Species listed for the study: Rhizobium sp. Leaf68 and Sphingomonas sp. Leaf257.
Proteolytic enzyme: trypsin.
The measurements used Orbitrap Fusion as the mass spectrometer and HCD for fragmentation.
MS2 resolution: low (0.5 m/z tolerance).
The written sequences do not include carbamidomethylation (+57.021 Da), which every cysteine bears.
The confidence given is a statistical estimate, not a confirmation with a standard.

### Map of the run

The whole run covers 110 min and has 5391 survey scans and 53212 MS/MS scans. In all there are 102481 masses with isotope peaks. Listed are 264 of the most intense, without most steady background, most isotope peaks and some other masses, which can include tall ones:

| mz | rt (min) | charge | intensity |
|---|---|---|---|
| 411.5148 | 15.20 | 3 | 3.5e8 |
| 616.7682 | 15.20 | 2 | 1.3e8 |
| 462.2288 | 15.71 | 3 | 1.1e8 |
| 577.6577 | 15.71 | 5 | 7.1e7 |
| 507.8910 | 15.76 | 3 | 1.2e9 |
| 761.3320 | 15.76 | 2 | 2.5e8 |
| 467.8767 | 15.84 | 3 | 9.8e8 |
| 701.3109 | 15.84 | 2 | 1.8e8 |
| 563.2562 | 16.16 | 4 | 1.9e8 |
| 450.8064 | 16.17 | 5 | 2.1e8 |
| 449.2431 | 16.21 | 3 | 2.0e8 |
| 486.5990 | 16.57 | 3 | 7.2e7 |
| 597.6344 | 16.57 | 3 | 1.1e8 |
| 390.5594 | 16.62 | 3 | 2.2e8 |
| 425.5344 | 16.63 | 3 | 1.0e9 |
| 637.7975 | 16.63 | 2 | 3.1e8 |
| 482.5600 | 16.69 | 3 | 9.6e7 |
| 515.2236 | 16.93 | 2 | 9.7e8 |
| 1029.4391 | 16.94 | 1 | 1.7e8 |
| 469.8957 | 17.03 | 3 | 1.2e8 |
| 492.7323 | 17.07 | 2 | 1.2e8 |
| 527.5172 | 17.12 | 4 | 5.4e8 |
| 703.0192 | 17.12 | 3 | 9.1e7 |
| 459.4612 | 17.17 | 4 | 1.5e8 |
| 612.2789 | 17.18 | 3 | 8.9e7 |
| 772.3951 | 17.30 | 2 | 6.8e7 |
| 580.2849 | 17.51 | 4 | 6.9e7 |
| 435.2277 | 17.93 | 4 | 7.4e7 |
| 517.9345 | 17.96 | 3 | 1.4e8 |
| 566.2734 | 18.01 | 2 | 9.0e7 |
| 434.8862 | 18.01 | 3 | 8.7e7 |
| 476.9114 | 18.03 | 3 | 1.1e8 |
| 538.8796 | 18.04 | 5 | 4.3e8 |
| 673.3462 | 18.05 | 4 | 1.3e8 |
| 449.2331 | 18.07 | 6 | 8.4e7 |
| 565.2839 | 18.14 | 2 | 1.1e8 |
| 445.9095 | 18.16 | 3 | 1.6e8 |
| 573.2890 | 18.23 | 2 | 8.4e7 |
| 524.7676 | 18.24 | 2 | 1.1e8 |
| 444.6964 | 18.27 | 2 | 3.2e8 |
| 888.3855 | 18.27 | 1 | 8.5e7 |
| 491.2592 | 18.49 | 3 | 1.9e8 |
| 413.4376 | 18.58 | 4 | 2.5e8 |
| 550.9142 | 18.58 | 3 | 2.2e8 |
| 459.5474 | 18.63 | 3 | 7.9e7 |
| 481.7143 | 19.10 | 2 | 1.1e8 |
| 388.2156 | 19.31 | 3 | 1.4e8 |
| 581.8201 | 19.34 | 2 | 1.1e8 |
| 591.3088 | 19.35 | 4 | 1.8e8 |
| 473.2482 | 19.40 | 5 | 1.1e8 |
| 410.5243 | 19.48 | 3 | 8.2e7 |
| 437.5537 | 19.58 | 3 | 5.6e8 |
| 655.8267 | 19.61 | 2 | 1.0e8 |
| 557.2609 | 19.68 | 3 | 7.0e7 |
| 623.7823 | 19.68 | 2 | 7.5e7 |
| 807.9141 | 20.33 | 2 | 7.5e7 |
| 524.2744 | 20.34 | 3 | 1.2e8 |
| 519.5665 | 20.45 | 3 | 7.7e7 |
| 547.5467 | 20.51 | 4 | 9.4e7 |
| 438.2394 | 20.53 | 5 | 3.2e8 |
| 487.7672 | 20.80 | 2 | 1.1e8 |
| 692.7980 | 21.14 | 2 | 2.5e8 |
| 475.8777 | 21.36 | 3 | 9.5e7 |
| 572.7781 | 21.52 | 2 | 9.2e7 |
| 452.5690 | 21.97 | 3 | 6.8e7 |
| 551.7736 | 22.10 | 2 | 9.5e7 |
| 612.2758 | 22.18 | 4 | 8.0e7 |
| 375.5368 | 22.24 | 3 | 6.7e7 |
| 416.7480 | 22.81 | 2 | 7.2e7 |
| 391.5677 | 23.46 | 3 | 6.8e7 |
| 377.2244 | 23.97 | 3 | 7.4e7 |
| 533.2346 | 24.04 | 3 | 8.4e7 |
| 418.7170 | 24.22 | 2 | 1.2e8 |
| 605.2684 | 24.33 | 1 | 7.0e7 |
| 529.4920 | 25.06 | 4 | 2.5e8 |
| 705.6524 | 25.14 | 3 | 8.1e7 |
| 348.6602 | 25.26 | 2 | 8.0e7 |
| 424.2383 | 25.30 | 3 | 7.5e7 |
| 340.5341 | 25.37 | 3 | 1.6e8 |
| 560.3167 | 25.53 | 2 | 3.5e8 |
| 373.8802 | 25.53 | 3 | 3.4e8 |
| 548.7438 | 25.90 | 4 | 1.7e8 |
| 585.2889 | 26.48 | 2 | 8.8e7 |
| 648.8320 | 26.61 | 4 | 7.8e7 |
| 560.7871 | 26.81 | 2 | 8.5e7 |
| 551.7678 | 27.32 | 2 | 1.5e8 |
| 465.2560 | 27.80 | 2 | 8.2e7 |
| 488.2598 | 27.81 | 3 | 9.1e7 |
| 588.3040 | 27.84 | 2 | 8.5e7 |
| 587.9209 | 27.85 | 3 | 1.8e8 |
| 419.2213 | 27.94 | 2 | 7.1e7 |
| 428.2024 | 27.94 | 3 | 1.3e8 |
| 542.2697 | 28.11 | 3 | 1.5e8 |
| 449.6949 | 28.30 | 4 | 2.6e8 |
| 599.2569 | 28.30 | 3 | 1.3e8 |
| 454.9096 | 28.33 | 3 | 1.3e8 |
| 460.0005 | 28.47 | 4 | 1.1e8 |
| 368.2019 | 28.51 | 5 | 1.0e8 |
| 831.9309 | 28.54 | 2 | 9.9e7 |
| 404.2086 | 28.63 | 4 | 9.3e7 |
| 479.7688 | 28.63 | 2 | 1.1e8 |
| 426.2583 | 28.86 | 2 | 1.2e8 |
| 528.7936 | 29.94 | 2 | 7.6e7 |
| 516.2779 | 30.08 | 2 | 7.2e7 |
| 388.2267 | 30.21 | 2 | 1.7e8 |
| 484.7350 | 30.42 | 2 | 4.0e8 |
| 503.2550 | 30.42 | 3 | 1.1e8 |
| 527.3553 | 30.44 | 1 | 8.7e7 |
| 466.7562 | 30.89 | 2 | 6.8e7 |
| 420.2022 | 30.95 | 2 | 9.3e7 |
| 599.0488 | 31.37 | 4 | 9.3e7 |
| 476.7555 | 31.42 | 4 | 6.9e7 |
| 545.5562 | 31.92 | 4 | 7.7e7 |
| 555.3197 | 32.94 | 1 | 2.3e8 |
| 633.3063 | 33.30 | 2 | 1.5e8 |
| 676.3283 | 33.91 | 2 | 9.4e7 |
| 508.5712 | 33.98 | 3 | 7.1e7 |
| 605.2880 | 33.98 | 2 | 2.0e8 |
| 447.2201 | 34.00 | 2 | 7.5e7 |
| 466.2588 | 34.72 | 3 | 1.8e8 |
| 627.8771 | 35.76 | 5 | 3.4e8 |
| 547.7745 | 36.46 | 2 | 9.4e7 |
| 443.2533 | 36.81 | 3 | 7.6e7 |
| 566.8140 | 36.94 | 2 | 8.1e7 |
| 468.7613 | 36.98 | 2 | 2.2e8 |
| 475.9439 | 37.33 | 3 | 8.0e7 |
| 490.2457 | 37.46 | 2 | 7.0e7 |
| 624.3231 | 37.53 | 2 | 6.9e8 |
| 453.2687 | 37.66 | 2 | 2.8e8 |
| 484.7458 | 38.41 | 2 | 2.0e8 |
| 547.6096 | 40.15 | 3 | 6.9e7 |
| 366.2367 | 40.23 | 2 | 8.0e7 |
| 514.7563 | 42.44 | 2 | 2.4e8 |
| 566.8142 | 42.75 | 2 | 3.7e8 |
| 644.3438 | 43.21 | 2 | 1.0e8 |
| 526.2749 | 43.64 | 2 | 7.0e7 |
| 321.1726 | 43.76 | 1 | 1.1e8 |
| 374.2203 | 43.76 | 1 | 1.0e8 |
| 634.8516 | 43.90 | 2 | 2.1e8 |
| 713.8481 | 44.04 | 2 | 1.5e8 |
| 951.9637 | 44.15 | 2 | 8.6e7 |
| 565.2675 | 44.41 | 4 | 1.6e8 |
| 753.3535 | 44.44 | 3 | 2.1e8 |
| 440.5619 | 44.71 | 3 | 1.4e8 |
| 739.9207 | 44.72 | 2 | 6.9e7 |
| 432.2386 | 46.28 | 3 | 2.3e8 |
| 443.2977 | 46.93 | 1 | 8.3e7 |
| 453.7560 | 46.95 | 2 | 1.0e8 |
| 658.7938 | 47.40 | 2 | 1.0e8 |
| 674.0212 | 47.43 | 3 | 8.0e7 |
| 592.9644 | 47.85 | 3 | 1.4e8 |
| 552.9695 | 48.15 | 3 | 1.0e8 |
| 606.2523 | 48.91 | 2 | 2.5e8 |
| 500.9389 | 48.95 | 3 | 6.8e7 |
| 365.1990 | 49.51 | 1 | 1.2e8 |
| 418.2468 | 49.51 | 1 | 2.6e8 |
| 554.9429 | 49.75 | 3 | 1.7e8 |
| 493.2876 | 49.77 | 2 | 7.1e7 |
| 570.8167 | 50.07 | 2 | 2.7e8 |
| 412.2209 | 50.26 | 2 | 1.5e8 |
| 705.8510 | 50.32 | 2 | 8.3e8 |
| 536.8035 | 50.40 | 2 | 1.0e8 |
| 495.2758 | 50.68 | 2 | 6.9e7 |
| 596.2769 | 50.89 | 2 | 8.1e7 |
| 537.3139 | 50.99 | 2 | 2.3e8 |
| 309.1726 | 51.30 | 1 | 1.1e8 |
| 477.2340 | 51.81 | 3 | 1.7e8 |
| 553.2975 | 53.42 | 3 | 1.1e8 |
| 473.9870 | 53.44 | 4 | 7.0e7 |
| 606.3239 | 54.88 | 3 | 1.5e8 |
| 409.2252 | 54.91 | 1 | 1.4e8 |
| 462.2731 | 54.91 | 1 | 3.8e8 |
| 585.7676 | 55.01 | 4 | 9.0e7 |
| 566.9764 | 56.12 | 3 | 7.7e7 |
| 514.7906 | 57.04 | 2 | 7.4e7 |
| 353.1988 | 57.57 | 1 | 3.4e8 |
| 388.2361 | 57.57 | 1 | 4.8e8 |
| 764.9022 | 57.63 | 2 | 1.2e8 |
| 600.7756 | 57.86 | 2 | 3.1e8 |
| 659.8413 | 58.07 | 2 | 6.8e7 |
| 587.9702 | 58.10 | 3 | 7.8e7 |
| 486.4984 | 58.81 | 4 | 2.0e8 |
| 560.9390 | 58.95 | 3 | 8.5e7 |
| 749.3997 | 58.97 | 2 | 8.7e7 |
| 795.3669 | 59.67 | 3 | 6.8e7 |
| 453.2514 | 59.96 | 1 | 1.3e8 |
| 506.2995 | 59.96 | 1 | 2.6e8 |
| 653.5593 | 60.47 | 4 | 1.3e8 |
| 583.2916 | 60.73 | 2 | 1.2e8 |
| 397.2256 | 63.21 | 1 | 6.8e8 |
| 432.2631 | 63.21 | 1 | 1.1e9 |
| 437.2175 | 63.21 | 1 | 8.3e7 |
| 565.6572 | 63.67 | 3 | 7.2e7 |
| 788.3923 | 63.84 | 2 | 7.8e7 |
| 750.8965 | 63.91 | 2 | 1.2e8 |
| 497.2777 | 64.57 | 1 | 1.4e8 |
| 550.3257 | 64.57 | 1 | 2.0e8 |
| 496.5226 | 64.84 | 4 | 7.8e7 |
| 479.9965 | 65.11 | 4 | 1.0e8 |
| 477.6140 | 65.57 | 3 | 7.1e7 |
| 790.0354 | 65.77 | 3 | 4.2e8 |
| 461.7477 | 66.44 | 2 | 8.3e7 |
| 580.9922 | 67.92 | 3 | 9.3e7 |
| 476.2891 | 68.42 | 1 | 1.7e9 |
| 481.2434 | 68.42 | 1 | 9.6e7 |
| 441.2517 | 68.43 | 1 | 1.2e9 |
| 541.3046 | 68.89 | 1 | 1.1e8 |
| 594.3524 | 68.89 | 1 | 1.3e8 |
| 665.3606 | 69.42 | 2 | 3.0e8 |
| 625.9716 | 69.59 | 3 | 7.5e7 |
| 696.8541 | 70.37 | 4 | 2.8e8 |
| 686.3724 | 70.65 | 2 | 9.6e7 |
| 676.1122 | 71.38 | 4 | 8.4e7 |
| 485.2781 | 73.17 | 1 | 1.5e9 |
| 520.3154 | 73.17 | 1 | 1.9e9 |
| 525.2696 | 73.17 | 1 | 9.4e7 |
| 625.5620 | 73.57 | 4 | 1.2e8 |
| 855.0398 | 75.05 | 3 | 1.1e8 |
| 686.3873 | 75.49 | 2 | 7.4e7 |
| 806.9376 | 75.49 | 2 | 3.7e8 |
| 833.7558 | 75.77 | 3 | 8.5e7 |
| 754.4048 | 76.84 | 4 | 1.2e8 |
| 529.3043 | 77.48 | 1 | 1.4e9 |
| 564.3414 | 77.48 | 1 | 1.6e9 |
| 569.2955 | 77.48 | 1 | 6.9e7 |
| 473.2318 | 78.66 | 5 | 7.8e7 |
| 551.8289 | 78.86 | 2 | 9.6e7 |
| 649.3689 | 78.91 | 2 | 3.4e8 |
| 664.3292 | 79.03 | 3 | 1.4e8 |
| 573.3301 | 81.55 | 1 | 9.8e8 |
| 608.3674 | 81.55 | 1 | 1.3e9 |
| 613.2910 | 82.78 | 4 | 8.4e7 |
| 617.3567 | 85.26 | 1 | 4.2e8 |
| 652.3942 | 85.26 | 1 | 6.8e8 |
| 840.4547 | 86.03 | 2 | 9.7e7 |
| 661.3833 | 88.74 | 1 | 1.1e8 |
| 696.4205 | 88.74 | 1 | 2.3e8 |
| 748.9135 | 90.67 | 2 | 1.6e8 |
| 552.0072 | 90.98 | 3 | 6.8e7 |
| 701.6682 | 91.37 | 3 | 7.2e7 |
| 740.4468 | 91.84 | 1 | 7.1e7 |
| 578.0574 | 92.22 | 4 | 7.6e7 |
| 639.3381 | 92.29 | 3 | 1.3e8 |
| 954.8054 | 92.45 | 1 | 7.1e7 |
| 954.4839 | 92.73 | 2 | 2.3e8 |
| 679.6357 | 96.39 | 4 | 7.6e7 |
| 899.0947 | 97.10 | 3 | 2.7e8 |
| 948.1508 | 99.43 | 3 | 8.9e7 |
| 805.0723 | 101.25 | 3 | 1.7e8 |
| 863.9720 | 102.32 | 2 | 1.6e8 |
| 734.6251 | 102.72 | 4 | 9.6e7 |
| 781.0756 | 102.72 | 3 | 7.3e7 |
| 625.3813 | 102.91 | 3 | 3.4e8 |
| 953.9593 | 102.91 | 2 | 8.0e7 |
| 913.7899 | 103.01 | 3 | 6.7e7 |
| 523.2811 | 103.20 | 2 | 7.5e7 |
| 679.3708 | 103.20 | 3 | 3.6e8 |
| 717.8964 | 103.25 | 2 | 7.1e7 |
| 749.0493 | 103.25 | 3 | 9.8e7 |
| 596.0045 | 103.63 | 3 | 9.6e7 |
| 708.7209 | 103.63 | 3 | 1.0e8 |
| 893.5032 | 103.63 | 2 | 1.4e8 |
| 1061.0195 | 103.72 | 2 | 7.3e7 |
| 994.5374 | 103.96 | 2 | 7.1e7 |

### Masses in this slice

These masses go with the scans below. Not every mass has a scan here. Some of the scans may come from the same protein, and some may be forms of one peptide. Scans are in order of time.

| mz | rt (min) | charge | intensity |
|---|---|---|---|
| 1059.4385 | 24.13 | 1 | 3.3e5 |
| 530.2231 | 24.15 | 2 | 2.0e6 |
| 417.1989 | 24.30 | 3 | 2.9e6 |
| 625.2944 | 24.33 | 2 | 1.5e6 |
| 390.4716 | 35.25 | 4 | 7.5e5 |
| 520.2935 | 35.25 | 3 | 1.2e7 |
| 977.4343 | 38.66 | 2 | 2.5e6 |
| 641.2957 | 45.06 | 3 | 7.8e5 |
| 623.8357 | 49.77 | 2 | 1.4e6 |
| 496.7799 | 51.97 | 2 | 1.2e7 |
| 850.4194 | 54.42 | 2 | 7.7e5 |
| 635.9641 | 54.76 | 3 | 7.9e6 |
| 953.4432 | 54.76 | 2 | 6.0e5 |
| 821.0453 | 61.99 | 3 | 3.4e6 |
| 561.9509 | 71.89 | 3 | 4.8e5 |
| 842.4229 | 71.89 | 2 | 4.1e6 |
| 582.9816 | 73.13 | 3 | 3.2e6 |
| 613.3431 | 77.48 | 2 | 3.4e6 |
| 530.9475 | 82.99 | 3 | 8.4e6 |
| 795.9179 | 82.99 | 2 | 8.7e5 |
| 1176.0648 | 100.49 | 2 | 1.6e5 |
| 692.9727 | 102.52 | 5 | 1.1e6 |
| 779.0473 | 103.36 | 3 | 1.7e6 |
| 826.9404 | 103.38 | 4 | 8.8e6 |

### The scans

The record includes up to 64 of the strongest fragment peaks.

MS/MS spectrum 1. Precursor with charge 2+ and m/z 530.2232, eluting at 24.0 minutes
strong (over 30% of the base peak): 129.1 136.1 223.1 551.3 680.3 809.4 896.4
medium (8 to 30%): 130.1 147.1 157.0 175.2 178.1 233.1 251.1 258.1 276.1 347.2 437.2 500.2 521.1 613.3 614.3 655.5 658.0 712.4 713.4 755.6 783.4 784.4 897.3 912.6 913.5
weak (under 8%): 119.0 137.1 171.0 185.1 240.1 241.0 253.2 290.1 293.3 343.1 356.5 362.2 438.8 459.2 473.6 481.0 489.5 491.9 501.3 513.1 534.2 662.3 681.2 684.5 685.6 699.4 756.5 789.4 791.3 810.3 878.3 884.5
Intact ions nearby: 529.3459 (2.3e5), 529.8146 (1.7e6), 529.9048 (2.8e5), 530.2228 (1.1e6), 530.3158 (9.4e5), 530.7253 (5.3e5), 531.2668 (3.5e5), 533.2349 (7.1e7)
Matches: {"YSEENFDR": 0.99}
From: Aldo/keto reductase (N4G62_16395, A0ABU5LUJ3, Sphingomonas sanguinis)
Ion assignments:
157.0	y1-18
175.2	y1
223.1	a2
233.1	b2-18
251.1	b2
276.1	y4(2+)
290.1	y2
362.2	b3-18
437.2	y3
521.1	p-18(2+)
534.2	y4-17
551.3	y4
662.3	y5-18
680.3	y5
681.2	y5 iso1
791.3	y6-18
809.4	y6
810.3	y6 iso1
878.3	y7-18
896.4	y7
897.3	y7 iso1

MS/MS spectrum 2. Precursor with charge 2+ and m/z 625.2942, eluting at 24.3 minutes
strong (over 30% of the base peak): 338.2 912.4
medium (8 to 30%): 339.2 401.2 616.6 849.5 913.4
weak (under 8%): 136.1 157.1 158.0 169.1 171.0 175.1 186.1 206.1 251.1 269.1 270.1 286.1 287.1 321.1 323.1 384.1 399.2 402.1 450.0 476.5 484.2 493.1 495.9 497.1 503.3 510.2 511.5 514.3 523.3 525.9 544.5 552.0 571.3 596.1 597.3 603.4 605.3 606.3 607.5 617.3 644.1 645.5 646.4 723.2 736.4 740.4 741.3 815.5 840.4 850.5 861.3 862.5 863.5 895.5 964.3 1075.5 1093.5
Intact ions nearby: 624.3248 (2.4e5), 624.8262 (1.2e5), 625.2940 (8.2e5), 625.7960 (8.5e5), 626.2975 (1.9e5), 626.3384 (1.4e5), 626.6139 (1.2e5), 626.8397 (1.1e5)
Matches: {"REDLPEGDYR": 0.99}
From: Aldo/keto reductase (N4G62_16395, A0ABU5LUJ3, Sphingomonas sanguinis)
Ion assignments:
136.1	imm. Y
157.1	y1-18
175.1	y1
269.1	b2-17
321.1	y2-17
338.2	y2
384.1	b3-17
401.2	b3
402.1	b3 iso1
493.1	y4-17
510.2	y4
514.3	b4
616.6	p-18(2+)
736.4	y6
740.4	b6
741.3	b6 iso1
849.5	y7
850.5	y7 iso1
895.5	b8-17
912.4	b8
913.4	b8 iso1

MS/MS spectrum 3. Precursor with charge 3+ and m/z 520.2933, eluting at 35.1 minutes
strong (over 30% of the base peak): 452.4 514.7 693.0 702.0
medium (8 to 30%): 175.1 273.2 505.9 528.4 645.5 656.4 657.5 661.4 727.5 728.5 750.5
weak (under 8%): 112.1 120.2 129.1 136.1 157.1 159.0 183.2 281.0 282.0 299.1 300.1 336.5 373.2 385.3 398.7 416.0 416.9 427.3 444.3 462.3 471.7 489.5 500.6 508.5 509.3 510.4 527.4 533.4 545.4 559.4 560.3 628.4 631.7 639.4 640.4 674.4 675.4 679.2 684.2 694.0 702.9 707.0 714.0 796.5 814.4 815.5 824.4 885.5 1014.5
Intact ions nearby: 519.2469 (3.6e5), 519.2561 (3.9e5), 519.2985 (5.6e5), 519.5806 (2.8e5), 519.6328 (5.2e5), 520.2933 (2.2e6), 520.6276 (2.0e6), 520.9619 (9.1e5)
Matches: {"RLGLSEASAETIRR": 0.99}
From: Aldo/keto reductase (N4G62_16395, A0ABU5LUJ3, Sphingomonas sanguinis)
Ion assignments:
129.1	a1
175.1	y1
273.2	y4(2+)
416.9	y7(2+)
427.3	y3-17
444.3	y3
452.4	y8(2+)
514.7	p-18(3+)
528.4	y4-17
545.4	y4
560.3	y10(2+)
645.5	y12(2+)
656.4	b6
674.4	y5
693.0	b13(2+)
702.0	y13(2+)
727.5	b7
814.4	b8
885.5	b9
1014.5	b10

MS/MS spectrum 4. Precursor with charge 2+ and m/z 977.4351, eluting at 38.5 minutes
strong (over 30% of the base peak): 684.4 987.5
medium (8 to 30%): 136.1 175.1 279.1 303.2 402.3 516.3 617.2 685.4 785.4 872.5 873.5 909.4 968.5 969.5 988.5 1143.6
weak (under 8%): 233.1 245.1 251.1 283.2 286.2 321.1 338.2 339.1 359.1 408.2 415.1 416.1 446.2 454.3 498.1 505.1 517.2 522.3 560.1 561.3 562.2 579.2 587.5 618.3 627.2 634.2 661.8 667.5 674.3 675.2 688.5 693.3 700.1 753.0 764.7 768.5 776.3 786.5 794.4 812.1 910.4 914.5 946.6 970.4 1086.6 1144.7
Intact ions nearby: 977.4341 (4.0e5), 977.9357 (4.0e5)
Matches: {"YDENGMTGVDSTPANVQR": 0.99}
From: Aldo/keto reductase (N4G62_16395, A0ABU5LUJ3, Sphingomonas sanguinis)
Ion assignments:
175.1	y1
251.1	a2
279.1	b2
286.2	y2-17
303.2	y2
402.3	y3
408.2	b3
505.1	b4-17
516.3	y4
517.2	y4 iso1
522.3	b4
561.3	b5-18
562.2	b5-17
579.2	b5
667.5	y6-17
684.4	y6
685.4	y6 iso1
688.5	y13(2+)
693.3	b6-17
768.5	y7-17
785.4	y7
786.5	y7 iso1
794.4	b7-17
872.5	y8
873.5	y8 iso1
968.5	p-18(2+)
987.5	y9
988.5	y9 iso1
1086.6	y10
1143.6	y11
1144.7	y11 iso1

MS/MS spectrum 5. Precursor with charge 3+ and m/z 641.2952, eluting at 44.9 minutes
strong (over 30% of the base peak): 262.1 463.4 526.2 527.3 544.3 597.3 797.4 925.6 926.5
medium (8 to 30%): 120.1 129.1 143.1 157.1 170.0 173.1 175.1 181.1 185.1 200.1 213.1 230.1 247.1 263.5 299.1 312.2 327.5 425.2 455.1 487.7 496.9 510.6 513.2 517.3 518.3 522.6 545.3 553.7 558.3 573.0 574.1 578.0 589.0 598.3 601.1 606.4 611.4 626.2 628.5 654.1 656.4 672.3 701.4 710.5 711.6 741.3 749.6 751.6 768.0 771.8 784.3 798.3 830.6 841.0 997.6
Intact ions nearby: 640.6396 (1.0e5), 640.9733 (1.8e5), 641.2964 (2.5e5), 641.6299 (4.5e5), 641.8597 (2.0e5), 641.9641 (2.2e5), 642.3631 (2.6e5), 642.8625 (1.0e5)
Matches: {"NM[+15.9949]YGEANEAESIATIHR": 0.99}
From: a variant or close relative of Aldo/keto reductase (N4G62_16395, A0ABU5LUJ3, Sphingomonas sanguinis)
Ion assignments:
157.1	y1-18 or y2(2+)
175.1	y1
262.1	b2
299.1	y5(2+)
312.2	y2
425.2	y3
463.4	b8(2+)
526.2	y4
597.3	y5
598.3	y5 iso1
656.4	y12(2+)
710.5	y6
749.6	y14(2+) or b14(2+)
797.4	y7
798.3	y7 iso1
997.6	y9

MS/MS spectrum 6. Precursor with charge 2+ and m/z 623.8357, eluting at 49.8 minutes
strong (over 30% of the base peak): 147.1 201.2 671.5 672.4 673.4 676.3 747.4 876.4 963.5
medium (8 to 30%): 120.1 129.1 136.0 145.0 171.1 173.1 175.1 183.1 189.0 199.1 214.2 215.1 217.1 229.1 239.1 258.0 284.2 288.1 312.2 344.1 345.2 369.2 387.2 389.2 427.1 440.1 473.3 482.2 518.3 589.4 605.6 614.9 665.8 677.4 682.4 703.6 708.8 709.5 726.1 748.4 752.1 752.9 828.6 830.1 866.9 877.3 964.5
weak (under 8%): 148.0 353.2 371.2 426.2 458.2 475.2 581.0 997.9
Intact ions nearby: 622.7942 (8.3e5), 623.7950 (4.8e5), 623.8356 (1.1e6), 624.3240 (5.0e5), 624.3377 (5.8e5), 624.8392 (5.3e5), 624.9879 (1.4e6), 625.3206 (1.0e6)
Matches: {"LGLSEASAETIR": 0.99}
From: Aldo/keto reductase (N4G62_16395, A0ABU5LUJ3, Sphingomonas sanguinis)
Ion assignments:
171.1	b2
175.1	y1
284.2	b3
288.1	y2
353.2	b4-18
389.2	y3
482.2	b5-18
518.3	y4
589.4	y5
614.9	p-18(2+)
676.3	y6
677.4	y6 iso1
747.4	y7
748.4	y7 iso1
876.4	y8
877.3	y8 iso1
963.5	y9
964.5	y9 iso1

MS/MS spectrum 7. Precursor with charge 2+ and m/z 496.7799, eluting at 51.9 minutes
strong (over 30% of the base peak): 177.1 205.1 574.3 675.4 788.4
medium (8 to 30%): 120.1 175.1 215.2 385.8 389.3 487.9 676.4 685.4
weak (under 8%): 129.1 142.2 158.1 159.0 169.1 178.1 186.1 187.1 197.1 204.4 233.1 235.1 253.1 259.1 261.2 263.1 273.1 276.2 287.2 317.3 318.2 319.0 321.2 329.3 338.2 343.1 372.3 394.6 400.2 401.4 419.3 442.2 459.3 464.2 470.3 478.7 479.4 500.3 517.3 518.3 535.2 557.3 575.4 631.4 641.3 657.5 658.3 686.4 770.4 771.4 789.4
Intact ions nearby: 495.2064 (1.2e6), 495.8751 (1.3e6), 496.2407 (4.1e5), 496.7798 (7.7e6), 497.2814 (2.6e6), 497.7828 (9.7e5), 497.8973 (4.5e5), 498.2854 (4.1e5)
Matches: {"GFLTGQITR": 0.99}
From: a variant or close relative of Aldo/keto reductase (N4G62_16395, A0ABU5LUJ3, Sphingomonas sanguinis)
Ion assignments:
120.1	imm. F
175.1	y1
177.1	a2
187.1	b2-18
205.1	b2
276.2	y2
318.2	b3
338.2	y6(2+)
372.3	y3-17
385.8	y7-18(2+)
389.3	y3
419.3	b4
487.9	p-18(2+)
500.3	y4-17
517.3	y4
518.3	y4 iso1
574.3	y5
575.4	y5 iso1
675.4	y6
676.4	y6 iso1
770.4	y7-18
788.4	y7
789.4	y7 iso1

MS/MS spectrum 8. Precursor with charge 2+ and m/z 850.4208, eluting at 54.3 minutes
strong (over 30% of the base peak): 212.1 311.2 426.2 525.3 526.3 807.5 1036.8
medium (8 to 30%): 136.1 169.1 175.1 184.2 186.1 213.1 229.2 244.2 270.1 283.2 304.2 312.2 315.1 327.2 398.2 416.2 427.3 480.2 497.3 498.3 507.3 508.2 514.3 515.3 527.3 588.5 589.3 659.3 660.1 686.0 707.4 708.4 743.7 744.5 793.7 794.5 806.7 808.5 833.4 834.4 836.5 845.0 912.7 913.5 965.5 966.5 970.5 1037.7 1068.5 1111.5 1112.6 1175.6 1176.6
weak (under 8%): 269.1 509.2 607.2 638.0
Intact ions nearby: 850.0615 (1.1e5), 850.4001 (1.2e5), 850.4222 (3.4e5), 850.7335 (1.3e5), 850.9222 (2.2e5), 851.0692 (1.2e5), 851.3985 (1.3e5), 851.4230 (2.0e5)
Matches: {"VDPNVPIEETVGAM[+15.9949]GR": 0.98}
From: Aldo/keto reductase (N4G62_16395, A0ABU5LUJ3, Sphingomonas sanguinis)
Ion assignments:
175.1	y1
398.2	a4
426.2	b4
427.3	b4 iso1
497.3	a5
507.3	y5 or b5-18
525.3	b5
638.0	y12(2+)
707.4	y7 or a7
743.7	y14(2+)
836.5	y8
965.5	y9
1175.6	y11
1176.6	b11-17

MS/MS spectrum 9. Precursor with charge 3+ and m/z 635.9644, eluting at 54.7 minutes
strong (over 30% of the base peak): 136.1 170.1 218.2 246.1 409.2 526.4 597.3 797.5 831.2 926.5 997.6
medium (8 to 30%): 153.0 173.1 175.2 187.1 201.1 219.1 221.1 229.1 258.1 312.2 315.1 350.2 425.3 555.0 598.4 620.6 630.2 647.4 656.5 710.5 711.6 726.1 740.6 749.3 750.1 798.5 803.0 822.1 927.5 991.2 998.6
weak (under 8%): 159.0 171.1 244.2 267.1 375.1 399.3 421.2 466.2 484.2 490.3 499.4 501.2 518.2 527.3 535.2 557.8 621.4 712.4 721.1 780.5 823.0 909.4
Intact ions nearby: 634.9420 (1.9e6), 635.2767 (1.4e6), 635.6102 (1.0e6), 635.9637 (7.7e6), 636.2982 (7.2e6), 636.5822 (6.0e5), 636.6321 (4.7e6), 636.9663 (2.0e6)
Compared with scan 5, this peptide measures about 15.99 Da lighter. The peaks in common include scan 5's y2, y3, y4, y5, y6, y7, y9 and y12(2+). Shifted by that mass: that scan's b2 to 246.1.
Matches: {"NMYGEANEAESIATIHR": 0.99}
From: a variant or close relative of Aldo/keto reductase (N4G62_16395, A0ABU5LUJ3, Sphingomonas sanguinis)
Ion assignments:
136.1	imm. Y
175.2	y1
218.2	a2
229.1	b2-17
246.1	b2
312.2	y2
399.3	y7(2+)
409.2	b3
425.3	y3
466.2	b4
490.3	y9-18(2+)
499.4	y9(2+)
526.4	y4
527.3	y4 iso1
597.3	y5
598.4	y5 iso1
630.2	p-18(3+)
656.5	y12(2+)
710.5	y6
711.6	y6 iso1
721.1	y13(2+)
740.6	y14-18(2+)
749.3	y14(2+)
797.5	y7
798.5	y7 iso1
822.1	y15-18(2+)
831.2	y15(2+)
909.4	b8
926.5	y8
927.5	y8 iso1
997.6	y9
998.6	y9 iso1

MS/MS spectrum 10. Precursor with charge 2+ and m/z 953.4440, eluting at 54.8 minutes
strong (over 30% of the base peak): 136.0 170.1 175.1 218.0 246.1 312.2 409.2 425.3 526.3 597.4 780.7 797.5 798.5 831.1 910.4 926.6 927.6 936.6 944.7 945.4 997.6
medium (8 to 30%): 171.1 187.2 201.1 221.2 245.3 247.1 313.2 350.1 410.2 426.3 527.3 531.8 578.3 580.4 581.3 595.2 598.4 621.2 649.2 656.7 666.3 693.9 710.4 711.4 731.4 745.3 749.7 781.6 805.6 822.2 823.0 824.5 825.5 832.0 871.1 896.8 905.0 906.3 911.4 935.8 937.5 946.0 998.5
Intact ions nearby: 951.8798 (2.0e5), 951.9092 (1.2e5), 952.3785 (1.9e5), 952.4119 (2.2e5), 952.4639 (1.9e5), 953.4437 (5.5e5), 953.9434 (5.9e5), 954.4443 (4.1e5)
The same neutral mass as scan 9, at another charge and at about the same time. Recurring here: scan 9's y4, y5, y6, y7, y8, y9, y14(2+) and y15(2+).
Matches: {"NMYGEANEAESIATIHR": 0.99}
From: a variant or close relative of Aldo/keto reductase (N4G62_16395, A0ABU5LUJ3, Sphingomonas sanguinis)
Ion assignments:
136.0	imm. Y
175.1	y1
218.0	a2
246.1	b2
312.2	y2
409.2	b3
410.2	b3 iso1
425.3	y3
426.3	y3 iso1
526.3	y4
527.3	y4 iso1
578.3	b5-17
595.2	b5
597.4	y5
598.4	y5 iso1
649.2	b6-17
666.3	b6
710.4	y6
711.4	y6 iso1
749.7	y14(2+)
797.5	y7
798.5	y7 iso1
831.1	y15(2+)
926.6	y8
944.7	p-18(2+)
997.6	y9
998.5	y9 iso1

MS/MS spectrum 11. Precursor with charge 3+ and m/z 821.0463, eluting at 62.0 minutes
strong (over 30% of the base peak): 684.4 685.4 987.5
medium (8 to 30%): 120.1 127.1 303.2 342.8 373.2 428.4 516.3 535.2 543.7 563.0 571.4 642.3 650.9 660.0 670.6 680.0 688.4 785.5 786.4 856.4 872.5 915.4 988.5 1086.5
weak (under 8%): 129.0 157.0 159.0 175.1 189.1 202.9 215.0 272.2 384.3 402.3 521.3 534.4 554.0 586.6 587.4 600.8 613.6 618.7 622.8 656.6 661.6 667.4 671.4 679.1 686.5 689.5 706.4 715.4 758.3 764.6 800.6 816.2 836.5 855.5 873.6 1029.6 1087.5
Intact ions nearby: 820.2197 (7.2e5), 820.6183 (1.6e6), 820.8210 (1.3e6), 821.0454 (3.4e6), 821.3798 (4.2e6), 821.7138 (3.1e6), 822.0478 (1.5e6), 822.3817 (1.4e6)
Relative to scan 4, the neutral mass is about 507.26 Da heavier. The peaks in common include scan 4's y1, y2, y3, y4, y6, y7, y8 and y9. Moved by the same mass: scan 4's b3 to 915.4 (b7 here), b4 to 1029.6 (b8 here).
Matches: {"FGFRYDENGMTGVDSTPANVQR": 0.99}
From: Aldo/keto reductase (N4G62_16395, A0ABU5LUJ3, Sphingomonas sanguinis)
Ion assignments:
120.1	imm. F
175.1	y1
303.2	y2
342.8	y6(2+)
384.3	y3-18
402.3	y3
516.3	y4
543.7	b9(2+) or y10(2+)
587.4	y5
622.8	y12(2+)
650.9	b11-18(2+)
660.0	b11(2+)
667.4	y6-17
684.4	y6
685.4	y6 iso1
688.4	b12(2+) or y13(2+)
785.5	y7
855.5	y8-17
872.5	y8
873.6	y8 iso1
915.4	b7
987.5	y9
988.5	y9 iso1
1029.6	b8
1086.5	b9 or y10

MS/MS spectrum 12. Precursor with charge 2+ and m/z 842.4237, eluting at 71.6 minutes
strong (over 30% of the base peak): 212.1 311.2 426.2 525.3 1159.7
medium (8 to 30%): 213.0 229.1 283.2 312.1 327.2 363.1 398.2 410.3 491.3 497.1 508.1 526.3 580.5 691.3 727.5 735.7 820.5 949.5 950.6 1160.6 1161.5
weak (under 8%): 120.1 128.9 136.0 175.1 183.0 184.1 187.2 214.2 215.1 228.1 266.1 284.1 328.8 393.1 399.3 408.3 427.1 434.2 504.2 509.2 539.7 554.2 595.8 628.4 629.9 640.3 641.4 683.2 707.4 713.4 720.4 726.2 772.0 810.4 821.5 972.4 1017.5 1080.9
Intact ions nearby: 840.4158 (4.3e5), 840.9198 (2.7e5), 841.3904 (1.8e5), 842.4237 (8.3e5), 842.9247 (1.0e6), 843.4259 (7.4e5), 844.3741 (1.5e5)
Compared with scan 8, this peptide measures about 15.99 Da lighter. Shared peaks include that scan's b4, b5 and y1. Shifted by that mass, divided by the ion's charge: scan 8's y8 to 820.5, y9 to 949.5, y11 to 1159.7, y12(2+) to 629.9, y14(2+) to 735.7.
Matches: {"VDPNVPIEETVGAMGR": 0.99}
From: Aldo/keto reductase (N4G62_16395, A0ABU5LUJ3, Sphingomonas sanguinis)
Ion assignments:
175.1	y1
187.2	a2
363.1	y3
398.2	a4
408.3	b4-18
426.2	b4
427.1	b4 iso1
434.2	y4
491.3	y5
525.3	b5
526.3	b5 iso1
580.5	y11(2+)
629.9	y12(2+)
691.3	y7
707.4	a7
735.7	y14(2+)
820.5	y8
821.5	y8 iso1
949.5	y9
1159.7	y11
1160.6	y11 iso1

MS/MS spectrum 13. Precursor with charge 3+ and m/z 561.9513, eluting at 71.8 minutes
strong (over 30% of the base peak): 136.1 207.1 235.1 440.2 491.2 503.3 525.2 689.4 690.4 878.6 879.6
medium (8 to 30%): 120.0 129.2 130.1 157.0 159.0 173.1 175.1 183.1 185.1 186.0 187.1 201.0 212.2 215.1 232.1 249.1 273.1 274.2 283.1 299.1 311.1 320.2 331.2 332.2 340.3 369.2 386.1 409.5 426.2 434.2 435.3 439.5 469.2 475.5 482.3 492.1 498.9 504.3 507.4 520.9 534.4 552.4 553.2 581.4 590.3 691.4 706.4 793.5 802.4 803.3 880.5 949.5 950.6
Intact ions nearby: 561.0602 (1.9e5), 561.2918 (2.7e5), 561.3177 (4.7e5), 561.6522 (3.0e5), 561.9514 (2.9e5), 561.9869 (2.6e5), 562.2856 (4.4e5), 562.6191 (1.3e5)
Same neutral mass as scan 12, at another charge and at about the same time. Recurring here: that scan's b4, b5, y1, y4, y5, y7 and y9.
Matches: {"VDPNVPIEETVGAMGR": 0.99}
From: Aldo/keto reductase (N4G62_16395, A0ABU5LUJ3, Sphingomonas sanguinis)
Ion assignments:
175.1	y1
215.1	b2 or y2-17
232.1	y2
426.2	b4
434.2	y4
475.5	y9(2+)
491.2	y5
492.1	y5 iso1
525.2	b5
590.3	y6
691.4	y7
949.5	y9
950.6	y9 iso1

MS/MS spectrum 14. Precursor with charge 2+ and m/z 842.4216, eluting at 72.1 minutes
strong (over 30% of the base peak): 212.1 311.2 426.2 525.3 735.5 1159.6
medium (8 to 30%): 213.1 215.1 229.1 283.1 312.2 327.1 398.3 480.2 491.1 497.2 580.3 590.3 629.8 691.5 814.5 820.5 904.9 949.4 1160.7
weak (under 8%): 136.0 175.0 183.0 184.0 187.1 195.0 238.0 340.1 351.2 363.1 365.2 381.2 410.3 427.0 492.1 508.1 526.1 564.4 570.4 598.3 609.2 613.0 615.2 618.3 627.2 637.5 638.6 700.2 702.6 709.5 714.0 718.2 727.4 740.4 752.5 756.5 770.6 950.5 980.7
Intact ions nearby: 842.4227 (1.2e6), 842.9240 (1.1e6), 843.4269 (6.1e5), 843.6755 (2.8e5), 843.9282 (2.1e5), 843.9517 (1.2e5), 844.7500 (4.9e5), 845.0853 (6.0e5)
The same neutral mass as scan 13, at another charge and at about the same time. The peaks in common include that scan's b4, b5, y1, y5, y6, y7 and y9.
Matches: {"VDPNVPIEETVGAMGR": 0.99}
From: Aldo/keto reductase (N4G62_16395, A0ABU5LUJ3, Sphingomonas sanguinis)
Ion assignments:
175.0	y1
187.1	a2
215.1	b2
312.2	b3
363.1	y3
398.3	a4
426.2	b4
491.1	y5
492.1	y5 iso1
497.2	a5
525.3	b5
580.3	y11(2+)
590.3	y6
629.8	y12(2+)
691.5	y7
735.5	y14(2+) or b7
820.5	y8
949.4	y9
950.5	y9 iso1
1159.6	y11
1160.7	y11 iso1

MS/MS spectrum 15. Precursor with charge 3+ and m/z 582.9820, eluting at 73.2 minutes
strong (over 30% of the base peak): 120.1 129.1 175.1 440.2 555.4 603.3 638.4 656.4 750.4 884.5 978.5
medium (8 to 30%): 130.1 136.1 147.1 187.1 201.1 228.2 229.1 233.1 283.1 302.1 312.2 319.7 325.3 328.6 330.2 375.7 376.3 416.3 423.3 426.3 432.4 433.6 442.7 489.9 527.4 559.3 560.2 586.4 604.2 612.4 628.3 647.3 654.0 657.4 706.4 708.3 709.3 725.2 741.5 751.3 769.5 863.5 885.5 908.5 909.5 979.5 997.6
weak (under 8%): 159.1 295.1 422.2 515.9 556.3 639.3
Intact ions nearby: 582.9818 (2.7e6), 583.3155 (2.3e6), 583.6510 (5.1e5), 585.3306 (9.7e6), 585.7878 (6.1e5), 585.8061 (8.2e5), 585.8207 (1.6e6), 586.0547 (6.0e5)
Matches: {"RLGVETIDLFYQHR": 0.99}
From: Aldo/keto reductase (N4G62_16395, A0ABU5LUJ3, Sphingomonas sanguinis)
Ion assignments:
120.1	imm. F
129.1	a1
136.1	imm. Y
175.1	y1
295.1	y2-17
312.2	y2
328.6	b6(2+)
422.2	y3-18
426.3	b4
432.4	y6(2+)
440.2	y3
442.7	b8(2+)
489.9	y7(2+)
555.4	b5
556.3	b5 iso1
603.3	y4
604.2	y4 iso1
638.4	b6-18
656.4	b6
657.4	b6 iso1
750.4	y5
751.3	y5 iso1
769.5	b7
863.5	y6
884.5	b8
885.5	b8 iso1
978.5	y7
979.5	y7 iso1
997.6	b9

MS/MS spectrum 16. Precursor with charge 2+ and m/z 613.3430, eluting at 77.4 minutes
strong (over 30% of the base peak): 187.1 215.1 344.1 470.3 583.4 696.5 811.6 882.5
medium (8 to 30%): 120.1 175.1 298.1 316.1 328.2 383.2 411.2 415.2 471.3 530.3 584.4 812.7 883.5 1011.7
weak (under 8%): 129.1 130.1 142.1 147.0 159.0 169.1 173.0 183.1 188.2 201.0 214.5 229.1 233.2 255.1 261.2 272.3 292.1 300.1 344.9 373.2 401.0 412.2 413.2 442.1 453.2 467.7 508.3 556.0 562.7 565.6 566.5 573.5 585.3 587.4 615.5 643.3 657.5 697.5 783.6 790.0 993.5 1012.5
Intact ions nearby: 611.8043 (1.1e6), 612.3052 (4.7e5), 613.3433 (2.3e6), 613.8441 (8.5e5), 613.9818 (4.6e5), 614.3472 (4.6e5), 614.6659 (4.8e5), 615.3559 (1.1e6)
Matches: {"DVEADILPVVR": 0.99}
From: Aldo/keto reductase (N4G62_16395, A0ABU5LUJ3, Sphingomonas sanguinis)
Ion assignments:
175.1	y1
187.1	a2
215.1	b2
316.1	a3
344.1	b3
373.2	y3
415.2	b4
470.3	y4
471.3	y4 iso1
530.3	b5
556.0	y10(2+)
583.4	y5
584.4	y5 iso1
643.3	b6
696.5	y6
697.5	y6 iso1
811.6	y7
812.7	y7 iso1
882.5	y8
883.5	y8 iso1
993.5	y9-18
1011.7	y9
1012.5	y9 iso1

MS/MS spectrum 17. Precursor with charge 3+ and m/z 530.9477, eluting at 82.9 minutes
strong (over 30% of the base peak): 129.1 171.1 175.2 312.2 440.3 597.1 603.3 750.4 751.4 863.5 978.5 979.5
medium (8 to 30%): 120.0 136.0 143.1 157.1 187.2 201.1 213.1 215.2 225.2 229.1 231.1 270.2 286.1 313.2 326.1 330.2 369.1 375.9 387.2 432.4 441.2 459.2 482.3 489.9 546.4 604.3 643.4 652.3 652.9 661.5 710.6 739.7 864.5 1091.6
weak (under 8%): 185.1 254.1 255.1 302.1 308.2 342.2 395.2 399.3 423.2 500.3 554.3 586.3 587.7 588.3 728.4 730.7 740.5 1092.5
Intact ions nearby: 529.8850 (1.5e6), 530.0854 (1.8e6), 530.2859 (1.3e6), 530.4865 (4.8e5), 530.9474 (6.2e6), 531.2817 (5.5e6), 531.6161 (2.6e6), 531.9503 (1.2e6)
Against scan 15, the neutral mass is about 156.10 Da lighter. Shared peaks include scan 15's y2, y3, y4, y5, y6, y6(2+), y7 and y7(2+). Shifted by that mass: scan 15's b4 to 270.2 (b3 here), b5 to 399.3 (b4 here), b6 to 500.3 (b5 here), b8 to 728.4 (b7 here).
Matches: {"LGVETIDLFYQHR": 0.99}
From: Aldo/keto reductase (N4G62_16395, A0ABU5LUJ3, Sphingomonas sanguinis)
Ion assignments:
120.0	imm. F
136.0	imm. Y
143.1	a2
171.1	b2
175.2	y1
270.2	b3
302.1	y4(2+)
312.2	y2
375.9	y5(2+)
399.3	b4
432.4	y6(2+)
440.3	y3
482.3	b5-18
489.9	y7(2+)
500.3	b5
546.4	y8(2+)
586.3	y4-17
597.1	y9(2+)
603.3	y4
604.3	y4 iso1
661.5	y10(2+)
728.4	b7
739.7	y12(2+)
750.4	y5
751.4	y5 iso1
863.5	y6
864.5	y6 iso1
978.5	y7
979.5	y7 iso1
1091.6	y8
1092.5	y8 iso1

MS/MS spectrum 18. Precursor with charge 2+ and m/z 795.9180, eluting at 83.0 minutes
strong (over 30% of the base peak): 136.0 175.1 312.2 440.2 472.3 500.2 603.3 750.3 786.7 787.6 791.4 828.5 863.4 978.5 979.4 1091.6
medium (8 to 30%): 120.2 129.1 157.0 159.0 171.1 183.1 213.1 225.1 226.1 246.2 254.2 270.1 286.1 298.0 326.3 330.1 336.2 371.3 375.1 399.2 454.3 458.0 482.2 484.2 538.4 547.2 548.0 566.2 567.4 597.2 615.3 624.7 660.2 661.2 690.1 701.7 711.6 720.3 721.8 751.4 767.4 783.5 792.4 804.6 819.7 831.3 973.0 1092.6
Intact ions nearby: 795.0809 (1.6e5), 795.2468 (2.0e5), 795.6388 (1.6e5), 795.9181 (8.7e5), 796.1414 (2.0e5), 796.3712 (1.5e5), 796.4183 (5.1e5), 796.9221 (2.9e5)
Same neutral mass as scan 17, at another charge and at about the same time. Recurring here: scan 17's y1, y2, y3, y4, y5, y6, y7 and y8.
Matches: {"LGVETIDLFYQHR": 0.99}
From: Aldo/keto reductase (N4G62_16395, A0ABU5LUJ3, Sphingomonas sanguinis)
Ion assignments:
120.2	imm. F
136.0	imm. Y
157.0	y1-18
171.1	b2
175.1	y1
270.1	b3
312.2	y2
371.3	a4
399.2	b4
440.2	y3
472.3	a5
482.2	b5-18
500.2	b5
603.3	y4
750.3	y5
751.4	y5 iso1
786.7	p-18(2+)
863.4	y6
978.5	y7
979.4	y7 iso1
1091.6	y8
1092.6	y8 iso1

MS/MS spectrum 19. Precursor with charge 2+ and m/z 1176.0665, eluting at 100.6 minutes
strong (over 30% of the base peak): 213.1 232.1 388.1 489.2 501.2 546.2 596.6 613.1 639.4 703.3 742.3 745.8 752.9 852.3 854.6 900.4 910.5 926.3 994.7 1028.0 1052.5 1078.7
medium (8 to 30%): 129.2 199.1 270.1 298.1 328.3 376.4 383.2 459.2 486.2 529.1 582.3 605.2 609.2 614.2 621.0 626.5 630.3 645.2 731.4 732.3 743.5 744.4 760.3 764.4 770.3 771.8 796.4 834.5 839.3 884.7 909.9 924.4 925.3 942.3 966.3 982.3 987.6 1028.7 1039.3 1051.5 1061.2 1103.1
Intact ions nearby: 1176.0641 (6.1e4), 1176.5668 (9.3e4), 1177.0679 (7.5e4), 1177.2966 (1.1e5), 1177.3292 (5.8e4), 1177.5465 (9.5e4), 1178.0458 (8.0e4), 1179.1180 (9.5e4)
Matches: {"TLGPDFEVSALGLGCMPM[+15.9949]AGVGR": 0.85}
From: Aldo/keto reductase (N4G62_16395, A0ABU5LUJ3, Sphingomonas sanguinis)
Ion assignments:
232.1	y2
388.1	y4
459.2	y5
703.3	y7
732.3	a7
742.3	b7-18
760.3	b7
796.4	y16(2+)
834.5	y8
994.7	y9
1051.5	y10

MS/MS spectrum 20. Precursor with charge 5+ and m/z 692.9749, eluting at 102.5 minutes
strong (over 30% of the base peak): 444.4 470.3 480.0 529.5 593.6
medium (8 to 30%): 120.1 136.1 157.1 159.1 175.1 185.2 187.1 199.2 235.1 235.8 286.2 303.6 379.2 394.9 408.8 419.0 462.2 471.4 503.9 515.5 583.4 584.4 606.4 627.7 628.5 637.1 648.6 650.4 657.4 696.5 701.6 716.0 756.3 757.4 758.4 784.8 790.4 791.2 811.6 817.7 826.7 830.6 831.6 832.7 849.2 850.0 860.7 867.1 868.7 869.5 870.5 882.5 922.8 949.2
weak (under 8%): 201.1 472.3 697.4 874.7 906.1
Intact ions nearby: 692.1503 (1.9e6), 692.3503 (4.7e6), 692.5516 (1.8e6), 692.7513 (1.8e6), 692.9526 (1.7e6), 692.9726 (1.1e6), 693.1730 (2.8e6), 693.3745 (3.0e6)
Relative to scan 16, the neutral mass is about 2235.17 Da heavier. Recurring here: scan 16's y1, y4, y5, y6, y7 and y8.
Matches: {"RAAAVHPIAAVQSEYSLWERDVEADILPVVR": 0.99}
From: Aldo/keto reductase (N4G62_16395, A0ABU5LUJ3, Sphingomonas sanguinis)
Ion assignments:
136.1	imm. Y
157.1	y1-18
159.1	imm. W
175.1	y1
235.1	b5(2+)
408.8	b8(2+)
444.4	b9(2+)
470.3	y4
471.4	y4 iso1
480.0	b10(2+)
529.5	b11(2+)
583.4	y5
584.4	y5 iso1
593.6	b12(2+)
606.4	b6
637.1	b13(2+)
696.5	y6
697.4	y6 iso1
701.6	b14(2+)
811.6	y7
817.7	b16-18(2+) or b22(3+)
826.7	b16(2+)
849.2	y14(2+)
874.7	b17-17(2+)
882.5	y8
949.2	y16(2+)

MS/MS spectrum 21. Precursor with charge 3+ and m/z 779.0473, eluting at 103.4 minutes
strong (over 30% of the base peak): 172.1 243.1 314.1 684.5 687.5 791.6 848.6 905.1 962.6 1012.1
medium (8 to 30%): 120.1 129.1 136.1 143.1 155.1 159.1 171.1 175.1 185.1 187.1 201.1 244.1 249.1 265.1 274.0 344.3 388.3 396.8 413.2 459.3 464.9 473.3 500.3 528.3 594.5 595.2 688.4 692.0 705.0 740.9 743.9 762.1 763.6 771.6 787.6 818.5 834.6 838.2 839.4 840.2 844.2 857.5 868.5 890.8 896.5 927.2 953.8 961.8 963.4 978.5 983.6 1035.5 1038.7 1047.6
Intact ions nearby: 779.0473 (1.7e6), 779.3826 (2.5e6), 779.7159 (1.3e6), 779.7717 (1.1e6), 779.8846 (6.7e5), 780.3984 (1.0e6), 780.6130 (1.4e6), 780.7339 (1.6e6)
Compared with scan 19, the neutral mass is about 16.00 Da lighter. Recurring here: scan 19's y4 and y5. Moved by the same mass: scan 19's y7 to 687.5, y8 to 818.5, y9 to 978.5, y10 to 1035.5.
Matches: {"TLGPDFEVSALGLGCMPMAGVGR": 0.90}
From: Aldo/keto reductase (N4G62_16395, A0ABU5LUJ3, Sphingomonas sanguinis)
Ion assignments:
120.1	imm. F
175.1	y1
344.3	y7(2+)
388.3	y4
459.3	y5
594.5	b12(2+)
687.5	y7
688.4	y7 iso1
818.5	y8
978.5	y9
1035.5	y10

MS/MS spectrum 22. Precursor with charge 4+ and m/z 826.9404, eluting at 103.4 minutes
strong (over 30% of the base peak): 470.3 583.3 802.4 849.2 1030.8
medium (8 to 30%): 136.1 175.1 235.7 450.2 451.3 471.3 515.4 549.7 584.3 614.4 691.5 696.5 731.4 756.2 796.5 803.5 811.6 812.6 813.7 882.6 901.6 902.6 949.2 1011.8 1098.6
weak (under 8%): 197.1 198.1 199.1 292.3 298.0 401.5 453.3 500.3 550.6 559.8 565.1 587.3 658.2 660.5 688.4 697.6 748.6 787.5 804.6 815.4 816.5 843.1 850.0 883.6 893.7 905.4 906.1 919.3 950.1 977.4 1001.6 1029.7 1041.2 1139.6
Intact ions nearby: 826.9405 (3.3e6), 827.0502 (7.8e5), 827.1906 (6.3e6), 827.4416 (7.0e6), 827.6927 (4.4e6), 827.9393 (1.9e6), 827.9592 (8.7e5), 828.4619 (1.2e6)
Against scan 20, the neutral mass is about 156.11 Da lighter. Recurring here: that scan's y1, y4, y5, y6, y7, y8, y14(2+) and y16(2+). Shifted by that mass, divided by the ion's charge: scan 20's b6 to 450.2 (b5 here), b12(2+) to 515.4 (b11(2+) here), b16(2+) to 748.6 (b15(2+) here).
Matches: {"AAAVHPIAAVQSEYSLWERDVEADILPVVR": 0.99}
From: Aldo/keto reductase (N4G62_16395, A0ABU5LUJ3, Sphingomonas sanguinis)
Ion assignments:
136.1	imm. Y
175.1	y1
235.7	y4(2+)
292.3	y5(2+)
450.2	b5
453.3	y4-17
470.3	y4
471.3	y4 iso1
515.4	b11(2+)
583.3	y5
584.3	y5 iso1
660.5	b7
691.5	y12(2+)
696.5	y6
697.6	y6 iso1
731.4	b8
748.6	b15(2+)
756.2	y13(2+)
802.4	b9
803.5	b9 iso1
811.6	y7
812.6	y7 iso1
849.2	y14(2+)
882.6	y8
883.6	y8 iso1
901.6	b10
902.6	b10 iso1
905.4	y15(2+)
949.2	y16(2+)
1001.6	a11
1029.7	b11
1030.8	y17(2+)

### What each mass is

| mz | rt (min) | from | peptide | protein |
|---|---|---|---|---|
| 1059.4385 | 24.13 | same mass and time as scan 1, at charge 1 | YSEENFDR | Aldo/keto reductase (A0ABU5LUJ3) |
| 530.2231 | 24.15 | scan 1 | YSEENFDR | Aldo/keto reductase (A0ABU5LUJ3) |
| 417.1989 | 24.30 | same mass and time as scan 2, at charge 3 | REDLPEGDYR | Aldo/keto reductase (A0ABU5LUJ3) |
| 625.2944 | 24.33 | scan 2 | REDLPEGDYR | Aldo/keto reductase (A0ABU5LUJ3) |
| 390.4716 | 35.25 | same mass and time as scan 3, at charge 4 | RLGLSEASAETIRR | Aldo/keto reductase (A0ABU5LUJ3) |
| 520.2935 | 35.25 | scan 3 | RLGLSEASAETIRR | Aldo/keto reductase (A0ABU5LUJ3) |
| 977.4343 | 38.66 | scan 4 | YDENGMTGVDSTPANVQR | Aldo/keto reductase (A0ABU5LUJ3) |
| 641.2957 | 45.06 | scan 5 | NM[+15.9949]YGEANEAESIATIHR | a variant or close relative of Aldo/keto reductase (A0ABU5LUJ3) |
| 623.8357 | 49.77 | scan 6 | LGLSEASAETIR | Aldo/keto reductase (A0ABU5LUJ3) |
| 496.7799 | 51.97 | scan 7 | GFLTGQITR | a variant or close relative of Aldo/keto reductase (A0ABU5LUJ3) |
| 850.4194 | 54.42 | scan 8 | VDPNVPIEETVGAM[+15.9949]GR | Aldo/keto reductase (A0ABU5LUJ3) |
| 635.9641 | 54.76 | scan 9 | NMYGEANEAESIATIHR | a variant or close relative of Aldo/keto reductase (A0ABU5LUJ3) |
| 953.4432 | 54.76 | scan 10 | NMYGEANEAESIATIHR | a variant or close relative of Aldo/keto reductase (A0ABU5LUJ3) |
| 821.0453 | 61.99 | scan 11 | FGFRYDENGMTGVDSTPANVQR | Aldo/keto reductase (A0ABU5LUJ3) |
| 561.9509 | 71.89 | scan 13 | VDPNVPIEETVGAMGR | Aldo/keto reductase (A0ABU5LUJ3) |
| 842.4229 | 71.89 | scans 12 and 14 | VDPNVPIEETVGAMGR | Aldo/keto reductase (A0ABU5LUJ3) |
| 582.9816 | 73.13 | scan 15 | RLGVETIDLFYQHR | Aldo/keto reductase (A0ABU5LUJ3) |
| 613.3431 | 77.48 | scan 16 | DVEADILPVVR | Aldo/keto reductase (A0ABU5LUJ3) |
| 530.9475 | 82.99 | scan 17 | LGVETIDLFYQHR | Aldo/keto reductase (A0ABU5LUJ3) |
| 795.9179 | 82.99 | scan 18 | LGVETIDLFYQHR | Aldo/keto reductase (A0ABU5LUJ3) |
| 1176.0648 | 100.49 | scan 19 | TLGPDFEVSALGLGCMPM[+15.9949]AGVGR | Aldo/keto reductase (A0ABU5LUJ3) |
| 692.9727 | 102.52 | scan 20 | RAAAVHPIAAVQSEYSLWERDVEADILPVVR | Aldo/keto reductase (A0ABU5LUJ3) |
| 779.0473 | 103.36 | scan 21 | TLGPDFEVSALGLGCMPMAGVGR | Aldo/keto reductase (A0ABU5LUJ3) |
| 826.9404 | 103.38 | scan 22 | AAAVHPIAAVQSEYSLWERDVEADILPVVR | Aldo/keto reductase (A0ABU5LUJ3) |

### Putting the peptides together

- Scans 1, 2, 3, 4, 5, 6, 7, 8, 9, 10, 11, 12, 13, 14, 15, 16, 17, 18, 19, 20, 21 and 22: 15 peptides of Aldo/keto reductase (N4G62_16395, A0ABU5LUJ3, Sphingomonas sanguinis) or of its close relatives.